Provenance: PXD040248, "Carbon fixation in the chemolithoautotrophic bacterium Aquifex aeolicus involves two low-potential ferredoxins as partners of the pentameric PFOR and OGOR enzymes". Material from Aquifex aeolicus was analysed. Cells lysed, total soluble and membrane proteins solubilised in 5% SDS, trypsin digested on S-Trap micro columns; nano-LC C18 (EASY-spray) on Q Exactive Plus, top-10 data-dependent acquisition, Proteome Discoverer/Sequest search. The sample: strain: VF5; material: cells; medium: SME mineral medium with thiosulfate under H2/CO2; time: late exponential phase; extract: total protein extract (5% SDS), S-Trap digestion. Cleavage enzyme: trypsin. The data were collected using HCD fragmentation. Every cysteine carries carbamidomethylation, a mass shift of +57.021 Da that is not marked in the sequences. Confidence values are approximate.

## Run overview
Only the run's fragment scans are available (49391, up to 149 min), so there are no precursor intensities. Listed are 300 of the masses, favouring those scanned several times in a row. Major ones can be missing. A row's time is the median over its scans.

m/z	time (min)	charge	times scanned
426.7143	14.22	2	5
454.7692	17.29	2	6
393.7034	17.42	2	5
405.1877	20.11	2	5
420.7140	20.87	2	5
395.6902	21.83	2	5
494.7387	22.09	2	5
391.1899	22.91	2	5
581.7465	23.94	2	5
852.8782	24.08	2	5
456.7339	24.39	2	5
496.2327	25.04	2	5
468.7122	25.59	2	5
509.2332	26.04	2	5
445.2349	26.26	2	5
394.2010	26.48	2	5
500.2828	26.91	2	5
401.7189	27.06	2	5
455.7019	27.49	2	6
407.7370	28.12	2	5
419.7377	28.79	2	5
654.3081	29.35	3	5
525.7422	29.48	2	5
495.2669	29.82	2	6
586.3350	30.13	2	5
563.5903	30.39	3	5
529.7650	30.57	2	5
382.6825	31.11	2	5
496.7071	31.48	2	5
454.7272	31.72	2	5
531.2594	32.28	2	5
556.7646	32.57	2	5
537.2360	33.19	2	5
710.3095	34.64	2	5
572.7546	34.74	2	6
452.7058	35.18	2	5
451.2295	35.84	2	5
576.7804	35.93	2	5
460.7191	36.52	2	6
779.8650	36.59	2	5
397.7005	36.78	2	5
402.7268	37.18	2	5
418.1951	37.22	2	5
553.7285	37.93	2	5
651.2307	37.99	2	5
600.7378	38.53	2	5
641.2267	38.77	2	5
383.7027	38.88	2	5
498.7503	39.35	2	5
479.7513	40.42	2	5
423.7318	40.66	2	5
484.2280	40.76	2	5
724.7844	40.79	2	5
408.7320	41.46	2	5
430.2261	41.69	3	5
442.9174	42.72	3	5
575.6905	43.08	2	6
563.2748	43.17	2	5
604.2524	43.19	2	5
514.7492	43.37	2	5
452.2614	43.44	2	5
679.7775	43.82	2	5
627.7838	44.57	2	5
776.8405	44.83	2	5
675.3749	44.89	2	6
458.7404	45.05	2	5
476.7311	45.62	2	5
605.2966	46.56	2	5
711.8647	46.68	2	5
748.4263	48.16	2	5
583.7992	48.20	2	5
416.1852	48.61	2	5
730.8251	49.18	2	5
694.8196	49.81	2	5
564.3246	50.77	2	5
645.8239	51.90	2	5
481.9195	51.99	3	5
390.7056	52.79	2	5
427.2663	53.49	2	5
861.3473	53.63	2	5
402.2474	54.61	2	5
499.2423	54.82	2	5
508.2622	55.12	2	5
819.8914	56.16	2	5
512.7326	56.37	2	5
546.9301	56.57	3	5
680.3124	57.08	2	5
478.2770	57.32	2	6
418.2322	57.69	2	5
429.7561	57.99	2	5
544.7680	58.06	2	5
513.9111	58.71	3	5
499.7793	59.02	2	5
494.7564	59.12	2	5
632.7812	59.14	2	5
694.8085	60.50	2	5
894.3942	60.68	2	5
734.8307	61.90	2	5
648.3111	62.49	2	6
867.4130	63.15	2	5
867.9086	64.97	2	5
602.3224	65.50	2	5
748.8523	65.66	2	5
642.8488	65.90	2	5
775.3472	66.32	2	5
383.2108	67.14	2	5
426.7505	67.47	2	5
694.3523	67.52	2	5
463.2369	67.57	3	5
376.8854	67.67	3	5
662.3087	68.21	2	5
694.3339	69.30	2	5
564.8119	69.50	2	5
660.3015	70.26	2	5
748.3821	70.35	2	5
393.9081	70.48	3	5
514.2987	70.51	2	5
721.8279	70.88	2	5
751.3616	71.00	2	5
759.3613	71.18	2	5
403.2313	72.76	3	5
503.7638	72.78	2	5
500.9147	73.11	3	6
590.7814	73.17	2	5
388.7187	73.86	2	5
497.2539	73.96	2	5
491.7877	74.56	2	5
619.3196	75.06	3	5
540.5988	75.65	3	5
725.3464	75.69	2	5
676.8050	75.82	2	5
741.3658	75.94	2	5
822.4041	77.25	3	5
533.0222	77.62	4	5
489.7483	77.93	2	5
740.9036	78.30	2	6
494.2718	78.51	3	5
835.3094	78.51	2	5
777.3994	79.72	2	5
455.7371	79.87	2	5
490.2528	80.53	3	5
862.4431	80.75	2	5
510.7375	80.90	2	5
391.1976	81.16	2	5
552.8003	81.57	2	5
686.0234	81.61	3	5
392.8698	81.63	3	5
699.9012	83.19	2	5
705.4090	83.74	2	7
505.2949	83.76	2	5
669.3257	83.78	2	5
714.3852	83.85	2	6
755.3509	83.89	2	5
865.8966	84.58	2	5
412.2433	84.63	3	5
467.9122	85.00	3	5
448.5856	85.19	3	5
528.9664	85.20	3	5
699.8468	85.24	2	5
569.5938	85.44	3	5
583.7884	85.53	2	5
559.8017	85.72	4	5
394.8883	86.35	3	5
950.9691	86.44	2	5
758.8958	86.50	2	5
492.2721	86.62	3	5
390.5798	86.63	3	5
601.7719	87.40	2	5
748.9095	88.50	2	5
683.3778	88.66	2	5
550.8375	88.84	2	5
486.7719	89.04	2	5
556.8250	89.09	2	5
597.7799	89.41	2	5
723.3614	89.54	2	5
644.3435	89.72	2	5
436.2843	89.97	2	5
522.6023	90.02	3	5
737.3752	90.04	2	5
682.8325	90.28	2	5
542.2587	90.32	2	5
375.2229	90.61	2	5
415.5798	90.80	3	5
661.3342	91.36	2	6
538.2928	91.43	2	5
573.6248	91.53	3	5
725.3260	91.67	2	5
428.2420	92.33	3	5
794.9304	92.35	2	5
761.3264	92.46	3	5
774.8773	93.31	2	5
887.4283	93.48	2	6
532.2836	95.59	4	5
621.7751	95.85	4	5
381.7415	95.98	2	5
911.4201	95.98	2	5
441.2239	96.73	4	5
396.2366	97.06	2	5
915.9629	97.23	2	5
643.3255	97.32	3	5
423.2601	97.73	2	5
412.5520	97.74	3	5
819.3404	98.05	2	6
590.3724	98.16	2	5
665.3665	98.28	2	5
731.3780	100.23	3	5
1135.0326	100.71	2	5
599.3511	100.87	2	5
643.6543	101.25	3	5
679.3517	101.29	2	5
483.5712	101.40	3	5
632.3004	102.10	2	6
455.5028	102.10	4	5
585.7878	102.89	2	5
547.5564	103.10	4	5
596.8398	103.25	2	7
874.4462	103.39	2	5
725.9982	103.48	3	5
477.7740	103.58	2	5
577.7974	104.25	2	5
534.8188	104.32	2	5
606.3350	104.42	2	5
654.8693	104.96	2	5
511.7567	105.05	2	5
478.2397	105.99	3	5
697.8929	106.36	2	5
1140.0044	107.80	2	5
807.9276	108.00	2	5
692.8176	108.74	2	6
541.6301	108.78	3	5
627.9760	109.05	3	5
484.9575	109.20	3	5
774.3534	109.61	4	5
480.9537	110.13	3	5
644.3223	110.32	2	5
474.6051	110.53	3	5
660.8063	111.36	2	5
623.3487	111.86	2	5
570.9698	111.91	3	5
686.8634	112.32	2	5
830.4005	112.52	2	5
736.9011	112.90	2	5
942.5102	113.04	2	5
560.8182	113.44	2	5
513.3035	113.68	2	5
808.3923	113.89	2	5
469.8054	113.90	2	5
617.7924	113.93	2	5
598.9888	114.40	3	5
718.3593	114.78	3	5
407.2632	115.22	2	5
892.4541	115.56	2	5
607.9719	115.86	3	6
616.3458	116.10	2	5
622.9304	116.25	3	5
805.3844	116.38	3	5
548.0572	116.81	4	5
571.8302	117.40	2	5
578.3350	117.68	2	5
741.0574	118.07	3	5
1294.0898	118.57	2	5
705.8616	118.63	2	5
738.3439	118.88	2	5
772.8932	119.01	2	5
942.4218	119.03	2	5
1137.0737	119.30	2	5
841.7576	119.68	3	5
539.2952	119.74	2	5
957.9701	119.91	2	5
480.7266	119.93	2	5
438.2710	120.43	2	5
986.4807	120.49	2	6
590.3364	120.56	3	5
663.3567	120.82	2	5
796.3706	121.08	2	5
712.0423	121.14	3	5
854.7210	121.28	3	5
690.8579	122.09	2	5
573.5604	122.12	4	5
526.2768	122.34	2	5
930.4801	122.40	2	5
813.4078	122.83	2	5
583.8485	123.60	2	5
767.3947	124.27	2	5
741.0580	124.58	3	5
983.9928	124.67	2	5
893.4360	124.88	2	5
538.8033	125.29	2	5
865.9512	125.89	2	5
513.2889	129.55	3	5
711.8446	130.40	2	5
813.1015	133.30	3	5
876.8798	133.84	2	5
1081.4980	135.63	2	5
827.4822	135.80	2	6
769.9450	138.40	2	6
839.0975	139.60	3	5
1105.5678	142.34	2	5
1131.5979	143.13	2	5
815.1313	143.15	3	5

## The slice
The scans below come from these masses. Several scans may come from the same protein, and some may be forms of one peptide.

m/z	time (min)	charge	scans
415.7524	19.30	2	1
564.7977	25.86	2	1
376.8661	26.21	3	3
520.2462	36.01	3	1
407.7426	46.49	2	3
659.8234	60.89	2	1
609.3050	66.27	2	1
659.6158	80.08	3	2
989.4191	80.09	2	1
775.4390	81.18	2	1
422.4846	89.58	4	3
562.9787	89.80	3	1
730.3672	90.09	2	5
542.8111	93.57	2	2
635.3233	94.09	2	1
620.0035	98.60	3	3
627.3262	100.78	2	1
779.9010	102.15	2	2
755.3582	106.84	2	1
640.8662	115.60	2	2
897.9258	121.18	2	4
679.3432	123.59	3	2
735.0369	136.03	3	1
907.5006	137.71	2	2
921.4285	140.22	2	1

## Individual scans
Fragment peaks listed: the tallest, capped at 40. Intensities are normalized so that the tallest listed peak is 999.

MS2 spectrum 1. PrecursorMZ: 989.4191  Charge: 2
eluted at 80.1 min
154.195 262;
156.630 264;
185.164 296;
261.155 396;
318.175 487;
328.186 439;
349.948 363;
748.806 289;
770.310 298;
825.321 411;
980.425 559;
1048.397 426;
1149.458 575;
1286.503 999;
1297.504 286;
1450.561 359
Assigned peaks: 261.155 = y3 +GGK; 318.175 = y4 +G; 770.310 = y7 +ECY; 1048.397 = y9 +YD; 1149.458 = y10 +T; 1286.503 = y11 +H; 825.321 = y14^2+ +AEY; 328.186 = b3 +VLD; 748.806 = b12^2+; 185.164 = a2
Shortlist: {"VLDAEYHTYDECYGGGK via the M+1 peak": "99%"}
From: Sulfur oxidation protein SoxB (soxB, O67671)

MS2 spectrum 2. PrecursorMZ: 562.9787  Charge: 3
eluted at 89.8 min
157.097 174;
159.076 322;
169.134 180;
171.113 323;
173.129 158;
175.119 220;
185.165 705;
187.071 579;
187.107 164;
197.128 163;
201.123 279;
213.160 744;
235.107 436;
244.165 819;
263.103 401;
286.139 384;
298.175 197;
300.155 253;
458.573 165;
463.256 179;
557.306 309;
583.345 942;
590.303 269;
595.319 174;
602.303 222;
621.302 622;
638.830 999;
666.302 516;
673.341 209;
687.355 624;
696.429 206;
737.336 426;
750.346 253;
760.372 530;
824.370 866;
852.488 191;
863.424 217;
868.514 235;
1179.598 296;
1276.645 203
Assigned peaks: 244.165 = y2 +PK; 595.319 = y11^2+; 171.113 = b2 +GI; 286.139 = b3 +D; 557.306 = p-NH3^3+
Shortlist: {"GIDVIISGHTHDVVPK": "90%"}
From: Sulfur oxidation protein SoxB (soxB, O67671)
Apparently also in the isolation window: DALSAGTM(ox)WR/2 at m/z 562.26, with 175.119 = y1; 187.071 = b2; 300.155 = b3; 666.302 = y5; 737.336 = y6; 824.370 = y7

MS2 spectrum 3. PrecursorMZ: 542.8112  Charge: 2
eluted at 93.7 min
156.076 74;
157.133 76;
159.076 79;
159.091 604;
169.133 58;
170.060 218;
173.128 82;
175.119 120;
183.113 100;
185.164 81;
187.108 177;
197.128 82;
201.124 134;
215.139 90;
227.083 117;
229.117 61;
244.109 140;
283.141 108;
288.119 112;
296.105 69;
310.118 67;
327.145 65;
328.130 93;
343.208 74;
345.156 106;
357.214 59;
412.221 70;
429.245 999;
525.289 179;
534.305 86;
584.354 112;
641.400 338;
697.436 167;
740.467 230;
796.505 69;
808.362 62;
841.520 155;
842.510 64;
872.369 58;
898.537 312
Assigned peaks: 429.245 = y4; 641.400 = y6 +VL; 740.467 = y7 +V; 841.520 = y8 +T; 898.537 = y9 +G; 244.109 = b2 +WG; 345.156 = b3 +T; 412.221 = y4-NH3; 327.145 = b3-H2O; 159.076 = int(GT); 173.128 = int(TV-CO); 183.113 = int(TV-H2O); 201.124 = int(TV); 283.141 = int(PGQ); 357.214 = int(GTVV); 159.091 = Imm-W
Shortlist: {"WGTVVLPGQK": "99%"}
From: Sulfur oxidation protein SoxB (soxB, O67671)

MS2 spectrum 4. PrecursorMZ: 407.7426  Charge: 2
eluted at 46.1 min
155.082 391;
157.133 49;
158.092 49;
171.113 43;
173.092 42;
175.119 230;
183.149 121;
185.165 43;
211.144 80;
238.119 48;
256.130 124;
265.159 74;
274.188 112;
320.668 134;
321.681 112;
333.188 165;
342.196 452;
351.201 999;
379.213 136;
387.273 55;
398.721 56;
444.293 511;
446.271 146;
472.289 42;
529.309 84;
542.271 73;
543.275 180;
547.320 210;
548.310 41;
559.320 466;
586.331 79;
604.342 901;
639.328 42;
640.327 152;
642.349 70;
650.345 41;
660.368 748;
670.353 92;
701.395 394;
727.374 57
Assigned peaks: 175.119 = y1 +R; 333.188 = y3 +TG; 446.271 = y4 +I; 547.320 = y5 +T; 604.342 = y6 +G; 701.395 = y7 +P; 351.201 = y7^2+; 211.144 = b2 +LP; 158.092 = y1-NH3; 529.309 = y5-H2O; 265.159 = y5-H2O^2+; 586.331 = y6-H2O; 342.196 = y7-H2O^2+; 183.149 = a2; 155.082 = int(PG); 238.119 = int(PGT-H2O); 256.130 = int(PGT)
Shortlist: {"LPGTITGR": "99%"}
From: Sulfur oxidation protein SoxB (soxB, O67671)

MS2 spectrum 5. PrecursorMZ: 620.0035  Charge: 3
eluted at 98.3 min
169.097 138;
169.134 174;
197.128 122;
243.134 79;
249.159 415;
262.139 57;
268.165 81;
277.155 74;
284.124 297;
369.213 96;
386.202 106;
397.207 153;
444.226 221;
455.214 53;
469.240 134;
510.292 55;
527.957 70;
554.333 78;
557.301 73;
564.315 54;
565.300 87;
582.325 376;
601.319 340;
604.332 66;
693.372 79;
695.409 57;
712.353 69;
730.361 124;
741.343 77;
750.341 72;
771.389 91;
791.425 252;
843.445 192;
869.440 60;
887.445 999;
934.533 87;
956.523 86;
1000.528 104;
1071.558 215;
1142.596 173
Assigned peaks: 604.332 = y5; 887.445 = y8 +PAD; 444.226 = y8^2+; 1000.528 = y9 +I; 693.372 = y13^2+; 791.425 = y15^2+ +PV; 527.957 = y15^3+; 277.155 = b2 +LY; 869.440 = y8-H2O; 249.159 = a2; 268.165 = int(PVA); 284.124 = int(PAD); 386.202 = int(ASNL); 397.207 = int(IPAD); 469.240 = int(PVASN); 582.325 = int(PVASNL)
Shortlist: {"LYPVASNLIPADKEAEK": "90%"}
From: Sulfur oxidation protein SoxB (soxB, O67671)

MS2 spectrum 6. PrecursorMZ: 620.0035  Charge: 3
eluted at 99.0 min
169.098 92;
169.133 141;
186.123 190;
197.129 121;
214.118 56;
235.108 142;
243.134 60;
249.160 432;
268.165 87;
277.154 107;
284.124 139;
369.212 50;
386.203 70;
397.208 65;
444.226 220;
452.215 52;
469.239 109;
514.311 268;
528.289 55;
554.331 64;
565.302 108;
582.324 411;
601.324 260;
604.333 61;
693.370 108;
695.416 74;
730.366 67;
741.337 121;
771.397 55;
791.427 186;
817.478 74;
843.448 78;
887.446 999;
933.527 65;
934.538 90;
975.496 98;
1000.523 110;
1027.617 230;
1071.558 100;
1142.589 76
Same precursor as scan 5. Shared peaks include scan 5's b2, y5, y8, y8^2+, y9, y13^2+ and y15^2+.
Assigned peaks: 604.333 = y5; 887.446 = y8 +PAD; 444.226 = y8^2+; 1000.523 = y9 +I; 693.370 = y13^2+; 791.427 = y15^2+ +PV; 277.154 = b2 +LY; 249.160 = a2; 268.165 = int(PVA); 284.124 = int(PAD); 386.203 = int(ASNL); 397.208 = int(IPAD); 469.239 = int(PVASN); 582.324 = int(PVASNL)
Shortlist: {"LYPVASNLIPADKEAEK": "90%"}
From: Sulfur oxidation protein SoxB (soxB, O67671)

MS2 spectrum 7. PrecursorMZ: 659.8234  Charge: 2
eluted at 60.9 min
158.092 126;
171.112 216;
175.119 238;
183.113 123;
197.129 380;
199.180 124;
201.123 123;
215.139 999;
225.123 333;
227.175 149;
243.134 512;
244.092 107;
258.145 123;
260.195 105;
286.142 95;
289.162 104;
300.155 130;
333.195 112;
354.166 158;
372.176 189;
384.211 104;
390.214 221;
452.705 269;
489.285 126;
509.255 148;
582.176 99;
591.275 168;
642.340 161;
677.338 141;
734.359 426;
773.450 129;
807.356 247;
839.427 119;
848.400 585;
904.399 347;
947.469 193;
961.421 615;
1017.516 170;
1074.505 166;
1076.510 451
Assigned peaks: 175.119 = y1 +R; 289.162 = y2 +N; 677.338 = y5 +PQY; 734.359 = y6 +G; 848.400 = y7 +N; 947.469 = y8 +V; 1076.510 = y9 +E; 243.134 = b2 +EI; 372.176 = b3 +E; 158.092 = y1-NH3; 225.123 = b2-H2O; 354.166 = b3-H2O; 215.139 = a2
Shortlist: {"EIEVNGPQYNR": "99%"}
From: Sulfur oxidation protein SoxB (soxB, O67671)

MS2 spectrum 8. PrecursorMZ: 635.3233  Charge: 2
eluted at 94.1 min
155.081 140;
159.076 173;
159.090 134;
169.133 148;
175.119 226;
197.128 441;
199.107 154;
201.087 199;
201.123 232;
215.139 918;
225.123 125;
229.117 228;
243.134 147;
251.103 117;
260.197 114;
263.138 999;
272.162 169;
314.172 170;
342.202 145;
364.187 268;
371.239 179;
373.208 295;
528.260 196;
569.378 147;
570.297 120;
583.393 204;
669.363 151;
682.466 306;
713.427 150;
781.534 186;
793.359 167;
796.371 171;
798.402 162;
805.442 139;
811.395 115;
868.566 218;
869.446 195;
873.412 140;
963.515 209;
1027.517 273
Assigned peaks: 570.297 = y4; 669.363 = y5 +V; 798.402 = y6 +E; 869.446 = y7 +A; 1027.517 = y9 +GT; 243.134 = b2 +EI; 805.442 = y7-CH4SO; 963.515 = y9-CH4SO; 225.123 = b2-H2O; 215.139 = a2; 272.162 = a3
Shortlist: {"EIGTAEVM(ox)LYK": "98%"}
From: Sulfur oxidation protein SoxB (soxB, O67671)
Apparently also in the isolation window: VGNESVVLVPVR/2 at m/z 634.37, with 175.119 = y1; 371.239 = y3; 583.393 = y5; 682.466 = y6; 781.534 = y7; 868.566 = y8

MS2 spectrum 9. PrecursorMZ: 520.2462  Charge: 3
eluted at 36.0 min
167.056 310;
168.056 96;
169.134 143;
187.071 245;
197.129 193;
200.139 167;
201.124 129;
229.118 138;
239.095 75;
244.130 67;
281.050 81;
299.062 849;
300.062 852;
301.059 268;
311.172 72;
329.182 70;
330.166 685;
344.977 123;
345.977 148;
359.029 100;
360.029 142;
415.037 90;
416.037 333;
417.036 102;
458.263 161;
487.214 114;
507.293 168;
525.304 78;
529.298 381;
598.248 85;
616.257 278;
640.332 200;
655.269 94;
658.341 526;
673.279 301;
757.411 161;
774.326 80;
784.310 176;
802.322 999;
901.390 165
Assigned peaks: 330.166 = y3 +PVD; 458.263 = y4 +K; 529.298 = y5 +A; 658.341 = y6 +E; 757.411 = y7 +V; 244.130 = b2 +KD; 487.214 = b5 +EGG; 616.257 = b6 +E; 673.279 = b7 +G; 802.322 = b8 +E; 901.390 = b9 +V; 640.332 = y6-H2O; 598.248 = b6-H2O; 655.269 = b7-H2O; 784.310 = b8-H2O; 774.326 = a8; 169.134 = int(PV-CO); 187.071 = int(EG); 197.129 = int(PV); 200.139 = int(AK); 201.124 = int(EV-CO); 229.118 = int(EV); 311.172 = int(EAK-H2O); 329.182 = int(EAK)
Shortlist: {"KDEGGEGEVEAKPVD": "99%"}
From: Chaperone protein DnaK (dnaK, O67118)

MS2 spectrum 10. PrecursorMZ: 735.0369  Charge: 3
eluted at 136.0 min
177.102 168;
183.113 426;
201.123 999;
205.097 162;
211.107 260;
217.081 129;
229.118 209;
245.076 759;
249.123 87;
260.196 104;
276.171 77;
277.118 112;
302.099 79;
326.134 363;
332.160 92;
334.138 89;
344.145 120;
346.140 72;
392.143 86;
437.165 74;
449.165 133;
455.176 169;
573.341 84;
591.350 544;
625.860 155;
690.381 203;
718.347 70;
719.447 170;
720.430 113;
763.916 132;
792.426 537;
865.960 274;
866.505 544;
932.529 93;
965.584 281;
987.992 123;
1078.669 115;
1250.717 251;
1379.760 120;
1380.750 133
Assigned peaks: 260.196 = y2 +IK; 591.350 = y5 +PYA; 719.447 = y6 +K; 866.505 = y7 +F; 965.584 = y8 +V; 1078.669 = y9 +L; 1250.717 = y11 +GD; 625.860 = y11^2+; 1379.760 = y12 +E; 690.381 = y12^2+; 763.916 = y13^2+ +F; 792.426 = y14^2+ +G; 865.960 = y15^2+ +F; 987.992 = y17^2+ +DE; 229.118 = b2 +EV; 344.145 = b3 +D; 211.107 = b2-H2O; 326.134 = b3-H2O; 455.176 = b4-H2O; 201.123 = a2; 177.102 = int(FG-CO); 205.097 = int(FG); 217.081 = int(DE-CO); 245.076 = int(DE); 249.123 = int(EF-CO); 276.171 = int(FK); 277.118 = int(EF); 302.099 = int(EGD); 332.160 = int(PYA); 334.138 = int(EFG); 392.143 = int(DEF); 449.165 = int(DEFG)
Shortlist: {"EVDEFGFEGDLVFKPYAIK": "99%"}
From: Sulfur oxidation protein SoxB (soxB, O67671)

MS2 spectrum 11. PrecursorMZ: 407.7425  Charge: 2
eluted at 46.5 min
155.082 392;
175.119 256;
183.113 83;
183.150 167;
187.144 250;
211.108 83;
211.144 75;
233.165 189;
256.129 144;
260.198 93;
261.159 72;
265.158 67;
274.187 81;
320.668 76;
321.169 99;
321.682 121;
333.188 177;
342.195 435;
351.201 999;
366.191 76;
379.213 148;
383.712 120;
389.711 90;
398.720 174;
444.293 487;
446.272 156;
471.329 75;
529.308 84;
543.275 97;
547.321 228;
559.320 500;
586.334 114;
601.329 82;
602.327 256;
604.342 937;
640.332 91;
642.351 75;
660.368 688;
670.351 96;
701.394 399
Same precursor as scan 4 and at about the same time. The peaks in common include scan 4's b2, y1, y3, y4, y5, y6, y7 and y7^2+.
Assigned peaks: 175.119 = y1 +R; 333.188 = y3 +TG; 446.272 = y4 +I; 547.321 = y5 +T; 604.342 = y6 +G; 701.394 = y7 +P; 351.201 = y7^2+; 211.144 = b2 +LP; 529.308 = y5-H2O; 265.158 = y5-H2O^2+; 586.334 = y6-H2O; 342.195 = y7-H2O^2+; 183.150 = a2; 155.082 = int(PG); 256.129 = int(PGT)
Shortlist: {"LPGTITGR": "99%"}
From: Sulfur oxidation protein SoxB (soxB, O67671)

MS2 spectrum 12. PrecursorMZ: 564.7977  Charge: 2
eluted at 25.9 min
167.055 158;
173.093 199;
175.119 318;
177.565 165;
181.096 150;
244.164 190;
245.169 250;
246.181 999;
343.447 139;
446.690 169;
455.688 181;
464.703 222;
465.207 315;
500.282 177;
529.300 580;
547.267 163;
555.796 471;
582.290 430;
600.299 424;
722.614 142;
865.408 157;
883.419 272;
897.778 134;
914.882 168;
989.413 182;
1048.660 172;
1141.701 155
Assigned peaks: 246.181 = y2 +VK; 529.300 = y5 +PAD; 500.282 = y10^2+; 600.299 = b6; 883.419 = b9 +PAD; 582.290 = b6-H2O; 865.408 = b9-H2O; 173.093 = a2; 555.796 = p-H2O^2+
Shortlist: {"EAGDKVPADVK": "90%"}
From: Chaperone protein DnaK (dnaK, O67118)

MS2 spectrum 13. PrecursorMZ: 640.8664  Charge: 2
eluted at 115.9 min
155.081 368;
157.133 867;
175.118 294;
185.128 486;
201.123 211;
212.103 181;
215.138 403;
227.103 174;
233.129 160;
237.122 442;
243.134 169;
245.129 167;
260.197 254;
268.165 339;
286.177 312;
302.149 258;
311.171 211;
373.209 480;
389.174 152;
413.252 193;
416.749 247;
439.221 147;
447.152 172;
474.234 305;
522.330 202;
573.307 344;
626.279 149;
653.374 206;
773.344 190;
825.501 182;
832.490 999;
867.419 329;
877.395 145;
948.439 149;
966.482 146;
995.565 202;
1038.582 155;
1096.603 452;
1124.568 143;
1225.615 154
Assigned peaks: 260.197 = y2 +LK; 522.330 = y4 +YV; 832.490 = y7 +PNV; 416.749 = y7^2+; 995.565 = y8 +Y; 1096.603 = y9 +T; 185.128 = b2 +AI; 286.177 = b3 +T; 268.165 = b3-H2O; 157.133 = a2; 311.171 = int(PNV); 474.234 = int(YPNV)
Shortlist: {"AITYPNVYVLK": "99%"}
From: Sulfur oxidation protein SoxB (soxB, O67671)

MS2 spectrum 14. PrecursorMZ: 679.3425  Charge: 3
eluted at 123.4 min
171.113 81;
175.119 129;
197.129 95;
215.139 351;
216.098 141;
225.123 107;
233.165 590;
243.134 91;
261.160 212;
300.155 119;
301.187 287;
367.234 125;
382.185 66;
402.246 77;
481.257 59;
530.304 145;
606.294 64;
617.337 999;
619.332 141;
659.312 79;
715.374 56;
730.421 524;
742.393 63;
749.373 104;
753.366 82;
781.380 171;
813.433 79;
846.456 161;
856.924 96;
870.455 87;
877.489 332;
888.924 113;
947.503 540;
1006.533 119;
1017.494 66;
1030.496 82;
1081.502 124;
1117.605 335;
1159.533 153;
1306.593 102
Assigned peaks: 175.119 = y1 +R; 402.246 = y3 +NI; 530.304 = y4 +Q; 617.337 = y5 +S; 730.421 = y6 +I; 877.489 = y7 +F; 1006.533 = y8 +E; 742.393 = b6; 813.433 = b7 +A; 870.455 = b8 +G; 1030.496 = b9 +C; 1159.533 = b10 +E; 1306.593 = b11 +F; 215.139 = int(EL-CO); 216.098 = int(SQ); 225.123 = int(EL-H2O); 233.165 = int(FI-CO); 243.134 = int(EL); 261.160 = int(FI)
Shortlist: {"IKELEEAGCEFISQNIR": "98%"}
From: Sulfur oxidation protein SoxB (soxB, O67671)

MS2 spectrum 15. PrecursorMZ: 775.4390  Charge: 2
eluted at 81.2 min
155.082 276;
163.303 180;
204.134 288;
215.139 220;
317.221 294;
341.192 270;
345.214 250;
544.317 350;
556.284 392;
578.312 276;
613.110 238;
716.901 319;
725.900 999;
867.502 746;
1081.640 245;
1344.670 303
Assigned peaks: 204.134 = y2 +GK; 341.192 = y3 +H; 556.284 = y6 +AGS; 867.502 = y9 +VVI; 1081.640 = y11 +TI; 725.900 = y15^2+; 716.901 = y15-H2O^2+; 155.082 = int(PG); 215.139 = int(TI)
Shortlist: {"VPGTNTIVVIAGSHGK": "90%"}
From: Sulfur oxidation protein SoxB (soxB, O67671)

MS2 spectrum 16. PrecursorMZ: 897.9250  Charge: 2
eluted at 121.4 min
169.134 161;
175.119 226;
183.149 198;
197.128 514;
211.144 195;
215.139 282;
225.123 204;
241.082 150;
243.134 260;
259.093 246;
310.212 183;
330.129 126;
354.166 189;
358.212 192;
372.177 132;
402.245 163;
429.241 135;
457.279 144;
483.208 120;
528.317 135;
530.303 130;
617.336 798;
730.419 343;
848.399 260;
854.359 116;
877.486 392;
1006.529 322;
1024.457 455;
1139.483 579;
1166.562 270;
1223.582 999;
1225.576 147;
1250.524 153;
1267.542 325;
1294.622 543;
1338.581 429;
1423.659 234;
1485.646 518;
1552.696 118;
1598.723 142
Relative to scan 14, this peptide measures about 241.17 Da lighter. Recurring here: that scan's y1, y3, y4, y5, y6, y7 and y8.
Assigned peaks: 175.119 = y1 +R; 402.245 = y3 +NI; 530.303 = y4 +Q; 617.336 = y5 +S; 730.419 = y6 +I; 877.486 = y7 +F; 1006.529 = y8 +E; 1166.562 = y9 +C; 1223.582 = y10 +G; 1294.622 = y11 +A; 1423.659 = y12 +E; 1552.696 = y13 +E; 243.134 = b2 +EL; 372.177 = b3 +E; 225.123 = b2-H2O; 354.166 = b3-H2O; 483.208 = b4-H2O; 215.139 = a2; 241.082 = int(EE-H2O); 259.093 = int(EE); 330.129 = int(EEA)
Shortlist: {"ELEEAGCEFISQNIR": "90%"}
From: Sulfur oxidation protein SoxB (soxB, O67671)

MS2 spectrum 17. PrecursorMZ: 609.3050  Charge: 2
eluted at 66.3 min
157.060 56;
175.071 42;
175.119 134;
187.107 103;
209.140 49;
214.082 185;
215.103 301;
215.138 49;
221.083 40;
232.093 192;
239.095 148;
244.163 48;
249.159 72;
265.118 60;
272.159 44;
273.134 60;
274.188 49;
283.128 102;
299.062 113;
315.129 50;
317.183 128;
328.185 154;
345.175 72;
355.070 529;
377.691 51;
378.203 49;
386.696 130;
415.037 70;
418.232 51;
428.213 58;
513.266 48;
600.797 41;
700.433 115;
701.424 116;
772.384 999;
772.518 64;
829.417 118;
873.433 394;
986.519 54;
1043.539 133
Assigned peaks: 175.119 = y1 +R; 772.384 = y6; 386.696 = y6^2+; 873.433 = y7 +T; 986.519 = y8 +L; 1043.539 = y9 +G; 175.071 = b2 +SS; 232.093 = b3 +G; 345.175 = b4 +L; 377.691 = y6-H2O^2+; 513.266 = y9-H2O^2+; 157.060 = b2-H2O; 214.082 = b3-H2O; 428.213 = b5-H2O; 317.183 = a4; 600.797 = p-NH3^2+; 215.138 = int(LT); 272.159 = int(GLT)
Shortlist: {"SSGLTPEEIER": "99%"}
From: Chaperone protein DnaK (dnaK, O67118)

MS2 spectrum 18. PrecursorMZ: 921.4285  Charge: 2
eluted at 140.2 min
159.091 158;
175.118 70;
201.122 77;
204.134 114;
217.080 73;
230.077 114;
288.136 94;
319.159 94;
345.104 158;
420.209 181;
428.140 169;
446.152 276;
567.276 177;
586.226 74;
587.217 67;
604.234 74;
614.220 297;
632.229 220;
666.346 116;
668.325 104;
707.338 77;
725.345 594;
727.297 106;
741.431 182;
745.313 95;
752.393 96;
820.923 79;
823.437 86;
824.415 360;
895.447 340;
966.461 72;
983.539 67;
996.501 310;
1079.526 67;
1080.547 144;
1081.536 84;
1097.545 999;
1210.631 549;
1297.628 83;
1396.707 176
Assigned peaks: 204.134 = y2 +GK; 319.159 = y3 +D; 420.209 = y4 +T; 567.276 = y5 +F; 668.325 = y6 +T; 725.345 = y7 +G; 824.415 = y8 +V; 895.447 = y9 +A; 996.501 = y10 +T; 1097.545 = y11 +T; 1210.631 = y12 +I; 1396.707 = y13 +W; 230.077 = b3 +DGG; 345.104 = b4 +D; 446.152 = b5 +T; 632.229 = b6 +W; 745.313 = b7 +I; 707.338 = y7-H2O; 1079.526 = y11-H2O; 428.140 = b5-H2O; 614.220 = b6-H2O; 727.297 = b7-H2O; 604.234 = a6; 217.080 = int(DT); 288.136 = int(TW); 159.091 = Imm-W
Shortlist: {"DGGDTWITTAVGTFTDGK": "99%"}
From: Sulfur oxidation protein SoxB (soxB, O67671)

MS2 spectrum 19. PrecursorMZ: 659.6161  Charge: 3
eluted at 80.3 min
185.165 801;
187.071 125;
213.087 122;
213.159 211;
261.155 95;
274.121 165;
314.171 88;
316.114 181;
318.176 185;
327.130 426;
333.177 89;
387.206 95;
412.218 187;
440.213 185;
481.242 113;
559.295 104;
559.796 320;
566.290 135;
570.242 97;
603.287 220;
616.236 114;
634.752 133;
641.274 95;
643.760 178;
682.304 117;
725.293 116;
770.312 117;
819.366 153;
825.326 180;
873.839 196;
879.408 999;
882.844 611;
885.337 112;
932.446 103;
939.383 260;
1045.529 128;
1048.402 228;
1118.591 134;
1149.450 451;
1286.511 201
Assigned peaks: 261.155 = y3 +GGK; 318.176 = y4 +G; 481.242 = y5 +Y; 641.274 = y6 +C; 770.312 = y7 +E; 885.337 = y8 +D; 1048.402 = y9 +Y; 1149.450 = y10 +T; 1286.511 = y11 +H; 643.760 = y11^2+; 725.293 = y12^2+ +Y; 825.326 = y14^2+ +AE; 882.844 = y15^2+ +D; 939.383 = y16^2+ +L; 213.159 = b2 +VL; 634.752 = y11-H2O^2+; 873.839 = y15-H2O^2+; 185.165 = a2; 187.071 = int(DA); 316.114 = int(DAE)
Shortlist: {"VLDAEYHTYDECYGGGK": "99%"}
From: Sulfur oxidation protein SoxB (soxB, O67671)
Apparently also in the isolation window: ICLLHYADGEK/2 at m/z 659.83, with 274.121 = b2; 333.177 = y3; 387.206 = b3; 682.304 = y6; 819.366 = y7; 932.446 = y8; 1045.529 = y9

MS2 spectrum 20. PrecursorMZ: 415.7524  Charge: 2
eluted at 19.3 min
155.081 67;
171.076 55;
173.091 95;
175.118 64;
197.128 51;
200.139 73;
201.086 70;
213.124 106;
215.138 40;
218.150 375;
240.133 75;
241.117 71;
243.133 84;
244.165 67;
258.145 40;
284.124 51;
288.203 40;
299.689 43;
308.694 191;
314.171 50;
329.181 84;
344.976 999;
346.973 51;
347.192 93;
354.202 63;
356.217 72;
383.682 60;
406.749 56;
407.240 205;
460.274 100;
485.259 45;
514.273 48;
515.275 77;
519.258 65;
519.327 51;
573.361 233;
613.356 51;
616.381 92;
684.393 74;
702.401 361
Assigned peaks: 218.150 = y2 +AK; 347.192 = y3 +E; 460.274 = y4 +I; 573.361 = y5 +L; 702.401 = y6 +E; 258.145 = b2 +KE; 613.356 = b5 +LIE; 684.393 = b6 +A; 200.139 = y2-H2O; 329.181 = y3-H2O; 240.133 = b2-H2O; 241.117 = b2-NH3; 354.202 = b3-NH3; 406.749 = p-H2O^2+; 407.240 = p-NH3^2+; 173.091 = int(EA-CO); 201.086 = int(EA); 215.138 = int(EL-CO); 243.133 = int(EL); 314.171 = int(IEA); 356.217 = int(ELI); 485.259 = int(ELIE)
Shortlist: {"KELIEAK": "99%"}
From: Chaperone protein DnaK (dnaK, O67118)

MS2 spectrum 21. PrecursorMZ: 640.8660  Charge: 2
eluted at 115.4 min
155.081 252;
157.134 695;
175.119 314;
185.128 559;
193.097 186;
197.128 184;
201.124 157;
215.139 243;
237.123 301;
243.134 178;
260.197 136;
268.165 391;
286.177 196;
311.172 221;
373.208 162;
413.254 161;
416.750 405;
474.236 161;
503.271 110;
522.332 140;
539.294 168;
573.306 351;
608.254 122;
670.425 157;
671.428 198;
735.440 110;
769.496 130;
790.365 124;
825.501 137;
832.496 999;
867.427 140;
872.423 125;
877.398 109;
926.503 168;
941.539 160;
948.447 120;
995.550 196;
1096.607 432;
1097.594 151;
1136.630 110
The same precursor as scan 13 and at about the same time. The peaks in common include scan 13's b2, b3, y2, y4, y7, y7^2+, y8 and y9.
Assigned peaks: 260.197 = y2 +LK; 522.332 = y4 +YV; 735.440 = y6 +NV; 832.496 = y7 +P; 416.750 = y7^2+; 995.550 = y8 +Y; 1096.607 = y9 +T; 185.128 = b2 +AI; 286.177 = b3 +T; 268.165 = b3-H2O; 157.134 = a2; 197.128 = int(IT-H2O); 215.139 = int(IT); 311.172 = int(PNV); 474.236 = int(YPNV); 573.306 = int(PNVYV)
Shortlist: {"AITYPNVYVLK": "99%"}
From: Sulfur oxidation protein SoxB (soxB, O67671)

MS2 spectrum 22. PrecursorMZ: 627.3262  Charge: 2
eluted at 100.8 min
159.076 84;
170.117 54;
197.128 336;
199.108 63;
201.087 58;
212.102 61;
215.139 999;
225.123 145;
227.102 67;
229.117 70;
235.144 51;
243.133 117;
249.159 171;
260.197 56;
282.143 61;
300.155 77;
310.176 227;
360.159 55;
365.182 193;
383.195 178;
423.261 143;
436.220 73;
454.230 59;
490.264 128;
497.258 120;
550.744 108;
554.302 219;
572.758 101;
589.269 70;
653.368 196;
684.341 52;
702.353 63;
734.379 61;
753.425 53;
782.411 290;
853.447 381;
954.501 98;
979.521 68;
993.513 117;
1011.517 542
Against scan 8, this peptide measures about 15.99 Da lighter. The peaks in common include that scan's b2. Moved by the same mass: scan 8's y4 to 554.302, y5 to 653.368, y6 to 782.411, y7 to 853.447, y9 to 1011.517.
Assigned peaks: 310.176 = y2 +YK; 423.261 = y3 +L; 554.302 = y4 +M; 653.368 = y5 +V; 782.411 = y6 +E; 853.447 = y7 +A; 954.501 = y8 +T; 1011.517 = y9 +G; 243.133 = b2 +EI; 300.155 = b3 +G; 993.513 = y9-H2O; 497.258 = y9-H2O^2+; 225.123 = b2-H2O; 282.143 = b3-H2O; 383.195 = b4-H2O; 454.230 = b5-H2O; 215.139 = a2; 159.076 = int(GT); 201.087 = int(AE); 229.117 = int(EV); 360.159 = int(EVM)
Shortlist: {"EIGTAEVMLYK": "99%"}
From: Sulfur oxidation protein SoxB (soxB, O67671)

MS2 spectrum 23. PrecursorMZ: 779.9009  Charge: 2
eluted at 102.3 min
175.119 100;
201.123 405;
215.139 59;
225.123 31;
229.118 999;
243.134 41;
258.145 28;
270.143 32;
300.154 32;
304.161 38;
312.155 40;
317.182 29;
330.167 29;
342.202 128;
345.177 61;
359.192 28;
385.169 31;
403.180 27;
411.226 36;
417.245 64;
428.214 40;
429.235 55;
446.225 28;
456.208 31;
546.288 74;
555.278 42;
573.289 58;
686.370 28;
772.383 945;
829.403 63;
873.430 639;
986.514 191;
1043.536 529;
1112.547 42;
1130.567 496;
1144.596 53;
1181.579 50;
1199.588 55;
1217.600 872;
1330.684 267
Compared with scan 17, this peptide measures about 341.19 Da heavier. Recurring here: that scan's y1, y6, y7, y8 and y9. Moved by the same mass: that scan's b3 to 573.289 (b6 here), b4 to 686.370 (b7 here).
Assigned peaks: 175.119 = y1 +R; 304.161 = y2 +E; 417.245 = y3 +I; 546.288 = y4 +E; 772.383 = y6 +PE; 873.430 = y7 +T; 986.514 = y8 +L; 1043.536 = y9 +G; 1130.567 = y10 +S; 1217.600 = y11 +S; 1330.684 = y12 +I; 229.118 = b2 +VE; 342.202 = b3 +I; 429.235 = b4 +S; 573.289 = b6 +SG; 686.370 = b7 +L; 428.214 = y7-H2O^2+; 1199.588 = y11-H2O; 411.226 = b4-H2O; 555.278 = b6-H2O; 201.123 = a2; 215.139 = int(LT); 225.123 = int(EI-H2O); 243.134 = int(EI); 258.145 = int(SGL); 312.155 = int(EIS-H2O); 330.167 = int(EIS); 345.177 = int(ISSG); 359.192 = int(SGLT)
Shortlist: {"VEISSGLTPEEIER": "99%"}
From: Chaperone protein DnaK (dnaK, O67118)

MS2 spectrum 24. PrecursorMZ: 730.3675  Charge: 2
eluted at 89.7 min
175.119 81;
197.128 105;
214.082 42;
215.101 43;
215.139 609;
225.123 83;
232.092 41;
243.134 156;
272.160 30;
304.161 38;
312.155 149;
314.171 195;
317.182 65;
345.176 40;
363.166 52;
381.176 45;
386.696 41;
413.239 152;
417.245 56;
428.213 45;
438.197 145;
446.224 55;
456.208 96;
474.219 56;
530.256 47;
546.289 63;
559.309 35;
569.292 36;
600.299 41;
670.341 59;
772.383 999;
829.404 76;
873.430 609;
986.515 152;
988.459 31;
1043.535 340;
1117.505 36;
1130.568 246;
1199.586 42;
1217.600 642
Compared with scan 23, the neutral mass is about 99.07 Da lighter. Recurring here: that scan's y3, y4, y6, y7, y8, y9, y10 and y11. Shifted by that mass: that scan's b3 to 243.134 (b2 here), b6 to 474.219 (b5 here).
Assigned peaks: 175.119 = y1 +R; 304.161 = y2 +E; 417.245 = y3 +I; 546.289 = y4 +E; 772.383 = y6 +PE; 386.696 = y6^2+; 873.430 = y7 +T; 986.515 = y8 +L; 1043.535 = y9 +G; 1130.568 = y10 +S; 1217.600 = y11 +S; 243.134 = b2 +EI; 474.219 = b5 +SSG; 428.213 = y7-H2O^2+; 1199.586 = y11-H2O; 600.299 = y11-H2O^2+; 225.123 = b2-H2O; 312.155 = b3-H2O; 456.208 = b5-H2O; 569.292 = b6-H2O; 670.341 = b7-H2O; 215.139 = a2; 446.224 = a5; 214.082 = int(SSG-H2O); 232.092 = int(SSG); 272.160 = int(GLT); 345.176 = int(ISSG)
Shortlist: {"EISSGLTPEEIER": "99%"}
From: Chaperone protein DnaK (dnaK, O67118)

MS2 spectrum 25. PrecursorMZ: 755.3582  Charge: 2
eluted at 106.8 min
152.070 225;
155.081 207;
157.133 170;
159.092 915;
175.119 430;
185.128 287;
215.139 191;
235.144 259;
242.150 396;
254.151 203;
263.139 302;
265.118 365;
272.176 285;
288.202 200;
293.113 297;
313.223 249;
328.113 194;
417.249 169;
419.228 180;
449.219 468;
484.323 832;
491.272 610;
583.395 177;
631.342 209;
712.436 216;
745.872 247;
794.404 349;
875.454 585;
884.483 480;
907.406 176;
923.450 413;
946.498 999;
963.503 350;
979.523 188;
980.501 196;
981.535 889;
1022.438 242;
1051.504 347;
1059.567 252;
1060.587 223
Assigned peaks: 175.119 = y1 +R; 288.202 = y2 +L; 417.249 = y3 +E; 631.342 = y5 +VN(deam); 794.404 = y6 +Y; 923.450 = y7 +E; 1051.504 = y8 +Q; 328.113 = b3-H2O
Shortlist: {"EDTLQEYVN(deam)ELR": "98%"}
From: Sulfur oxidation protein SoxB (soxB, O67671)

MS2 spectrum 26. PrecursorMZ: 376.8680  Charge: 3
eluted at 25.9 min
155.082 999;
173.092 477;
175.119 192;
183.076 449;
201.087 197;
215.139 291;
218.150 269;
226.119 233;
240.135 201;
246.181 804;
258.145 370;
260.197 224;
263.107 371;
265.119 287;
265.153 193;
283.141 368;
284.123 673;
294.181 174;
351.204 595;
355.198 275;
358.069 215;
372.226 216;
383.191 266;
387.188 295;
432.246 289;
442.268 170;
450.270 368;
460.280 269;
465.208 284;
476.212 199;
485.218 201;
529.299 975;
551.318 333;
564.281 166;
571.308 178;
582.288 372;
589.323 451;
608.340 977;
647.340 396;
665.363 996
Assigned peaks: 246.181 = y2 +VK; 432.246 = y4 +AD; 529.299 = y5 +P; 265.153 = y5^2+; 201.087 = b2 +EA; 183.076 = b2-H2O; 582.288 = b6-H2O; 173.092 = a2; 284.123 = int(PAD); 383.191 = int(VPAD)
Shortlist: {"EAGDKVPADVK": "90%"}
From: Chaperone protein DnaK (dnaK, O67118)

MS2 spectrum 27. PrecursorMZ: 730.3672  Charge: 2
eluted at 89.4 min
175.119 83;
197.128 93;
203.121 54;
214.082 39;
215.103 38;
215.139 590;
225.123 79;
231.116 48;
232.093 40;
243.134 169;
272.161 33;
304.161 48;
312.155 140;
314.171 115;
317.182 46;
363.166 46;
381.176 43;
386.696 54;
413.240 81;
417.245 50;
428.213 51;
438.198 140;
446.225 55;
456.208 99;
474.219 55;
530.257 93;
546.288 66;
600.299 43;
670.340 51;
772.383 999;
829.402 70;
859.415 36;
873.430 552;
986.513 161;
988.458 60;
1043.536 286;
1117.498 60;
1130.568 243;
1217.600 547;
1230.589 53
The same precursor as scan 24 and at about the same time. Recurring here: that scan's y4, y6, y6^2+, y7, y8, y9, y10 and y11.
Assigned peaks: 175.119 = y1 +R; 304.161 = y2 +E; 417.245 = y3 +I; 546.288 = y4 +E; 772.383 = y6 +PE; 386.696 = y6^2+; 873.430 = y7 +T; 986.513 = y8 +L; 1043.536 = y9 +G; 1130.568 = y10 +S; 1217.600 = y11 +S; 243.134 = b2 +EI; 474.219 = b5 +SSG; 428.213 = y7-H2O^2+; 600.299 = y11-H2O^2+; 225.123 = b2-H2O; 312.155 = b3-H2O; 456.208 = b5-H2O; 670.340 = b7-H2O; 215.139 = a2; 446.225 = a5; 214.082 = int(SSG-H2O); 232.093 = int(SSG); 272.161 = int(GLT)
Shortlist: {"EISSGLTPEEIER": "99%"}
From: Chaperone protein DnaK (dnaK, O67118)

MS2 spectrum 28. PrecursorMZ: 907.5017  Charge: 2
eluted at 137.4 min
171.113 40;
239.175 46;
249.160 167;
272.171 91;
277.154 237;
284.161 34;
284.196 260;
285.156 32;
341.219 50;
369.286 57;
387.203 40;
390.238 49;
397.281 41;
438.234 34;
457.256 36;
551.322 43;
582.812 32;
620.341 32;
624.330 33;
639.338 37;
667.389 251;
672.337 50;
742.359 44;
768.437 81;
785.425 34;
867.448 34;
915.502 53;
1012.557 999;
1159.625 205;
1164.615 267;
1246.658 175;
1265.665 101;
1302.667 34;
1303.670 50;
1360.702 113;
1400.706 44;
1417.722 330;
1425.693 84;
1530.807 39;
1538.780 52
Assigned peaks: 272.171 = y2 +PR; 457.256 = y4 +AN; 667.389 = y6 +PI; 768.437 = y7 +T; 915.502 = y8 +F; 1012.557 = y9 +P; 1159.625 = y10 +F; 1246.658 = y11 +S; 1360.702 = y12 +N; 1417.722 = y13 +G; 1530.807 = y14 +I; 171.113 = b2 +LG; 284.196 = b3 +I; 397.281 = b4 +I; 672.337 = y12-NH3^2+; 1400.706 = y13-NH3; 551.322 = b6-NH3; 785.425 = b8-NH3; 369.286 = a4; 285.156 = int(IGN); 341.219 = int(GIIG)
Shortlist: {"LGIIGNSFPFTPIANPR": "99%"}
From: Sulfur oxidation protein SoxB (soxB, O67671)
Apparently also in the isolation window: IYLCTPSLDLTDIYK/2 at m/z 907.96, with 277.154 = b2; 390.238 = b3; 639.338 = y5; 867.448 = y7; 1164.615 = y10; 1265.665 = y11; 1425.693 = y12; 1538.780 = y13

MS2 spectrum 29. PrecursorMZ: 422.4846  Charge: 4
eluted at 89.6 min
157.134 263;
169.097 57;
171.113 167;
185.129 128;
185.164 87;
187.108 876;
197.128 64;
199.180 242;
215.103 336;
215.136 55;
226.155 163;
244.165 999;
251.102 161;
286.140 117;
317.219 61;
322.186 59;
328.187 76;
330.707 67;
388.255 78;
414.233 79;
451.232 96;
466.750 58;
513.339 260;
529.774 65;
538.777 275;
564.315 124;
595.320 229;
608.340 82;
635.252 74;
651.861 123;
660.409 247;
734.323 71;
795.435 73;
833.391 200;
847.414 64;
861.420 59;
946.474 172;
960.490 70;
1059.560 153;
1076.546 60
Same neutral mass as scan 2, in a different charge state and at about the same time. The peaks in common include that scan's b2, b3, y2 and y11^2+.
Assigned peaks: 244.165 = y2 +PK; 795.435 = y7; 466.750 = y8^2+ +H; 1076.546 = y10 +SG; 538.777 = y10^2+; 595.320 = y11^2+ +I; 651.861 = y12^2+ +I; 171.113 = b2 +GI; 286.140 = b3 +D; 226.155 = y2-H2O; 529.774 = y10-H2O^2+; 328.187 = int(IDV); 451.232 = int(HDVV)
Shortlist: {"GIDVIISGHTHDVVPK": "99%"}
From: Sulfur oxidation protein SoxB (soxB, O67671)

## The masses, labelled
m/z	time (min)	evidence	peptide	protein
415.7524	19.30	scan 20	KELIEAK	dnaK
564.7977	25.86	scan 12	EAGDKVPADVK	dnaK
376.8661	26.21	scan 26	EAGDKVPADVK	dnaK
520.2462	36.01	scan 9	KDEGGEGEVEAKPVD	dnaK
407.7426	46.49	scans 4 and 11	LPGTITGR	soxB
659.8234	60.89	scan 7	EIEVNGPQYNR	soxB
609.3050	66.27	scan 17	SSGLTPEEIER	dnaK
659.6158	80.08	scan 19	VLDAEYHTYDECYGGGK	soxB
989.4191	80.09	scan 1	VLDAEYHTYDECYGGGK via the M+1 peak	soxB
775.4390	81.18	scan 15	VPGTNTIVVIAGSHGK	soxB
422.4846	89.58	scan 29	GIDVIISGHTHDVVPK	soxB
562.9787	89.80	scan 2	GIDVIISGHTHDVVPK	soxB
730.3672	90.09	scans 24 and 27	EISSGLTPEEIER	dnaK
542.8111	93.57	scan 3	WGTVVLPGQK	soxB
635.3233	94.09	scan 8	EIGTAEVM(ox)LYK	soxB
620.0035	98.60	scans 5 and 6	LYPVASNLIPADKEAEK	soxB
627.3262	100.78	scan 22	EIGTAEVMLYK	soxB
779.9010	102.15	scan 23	VEISSGLTPEEIER	dnaK
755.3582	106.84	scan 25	EDTLQEYVN(deam)ELR	soxB
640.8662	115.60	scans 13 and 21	AITYPNVYVLK	soxB
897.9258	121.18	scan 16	ELEEAGCEFISQNIR	soxB
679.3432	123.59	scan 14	IKELEEAGCEFISQNIR	soxB
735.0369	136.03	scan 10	EVDEFGFEGDLVFKPYAIK	soxB
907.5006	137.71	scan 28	LGIIGNSFPFTPIANPR	soxB
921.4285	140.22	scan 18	DGGDTWITTAVGTFTDGK	soxB

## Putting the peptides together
- Scans 1, 2, 3, 4, 5, 6, 7, 8, 10, 11, 13, 14, 15, 16, 18, 19, 21, 22, 25, 28 and 29: 15 peptides of Sulfur oxidation protein SoxB (soxB, O67671). These scans cover residues 76-83, 142-159, 190-225, 232-248, 260-271, 299-314, 318-333, 354-370, 388-398, 432-441, 452-462, 501-511 and 576-592 of its 592 residues.
- Scans 9, 12, 17, 20, 23, 24, 26 and 27: 6 peptides of Chaperone protein DnaK (dnaK, O67118). These scans cover residues 502-515, 531-537, 553-563 and 618-632 of its 632 residues.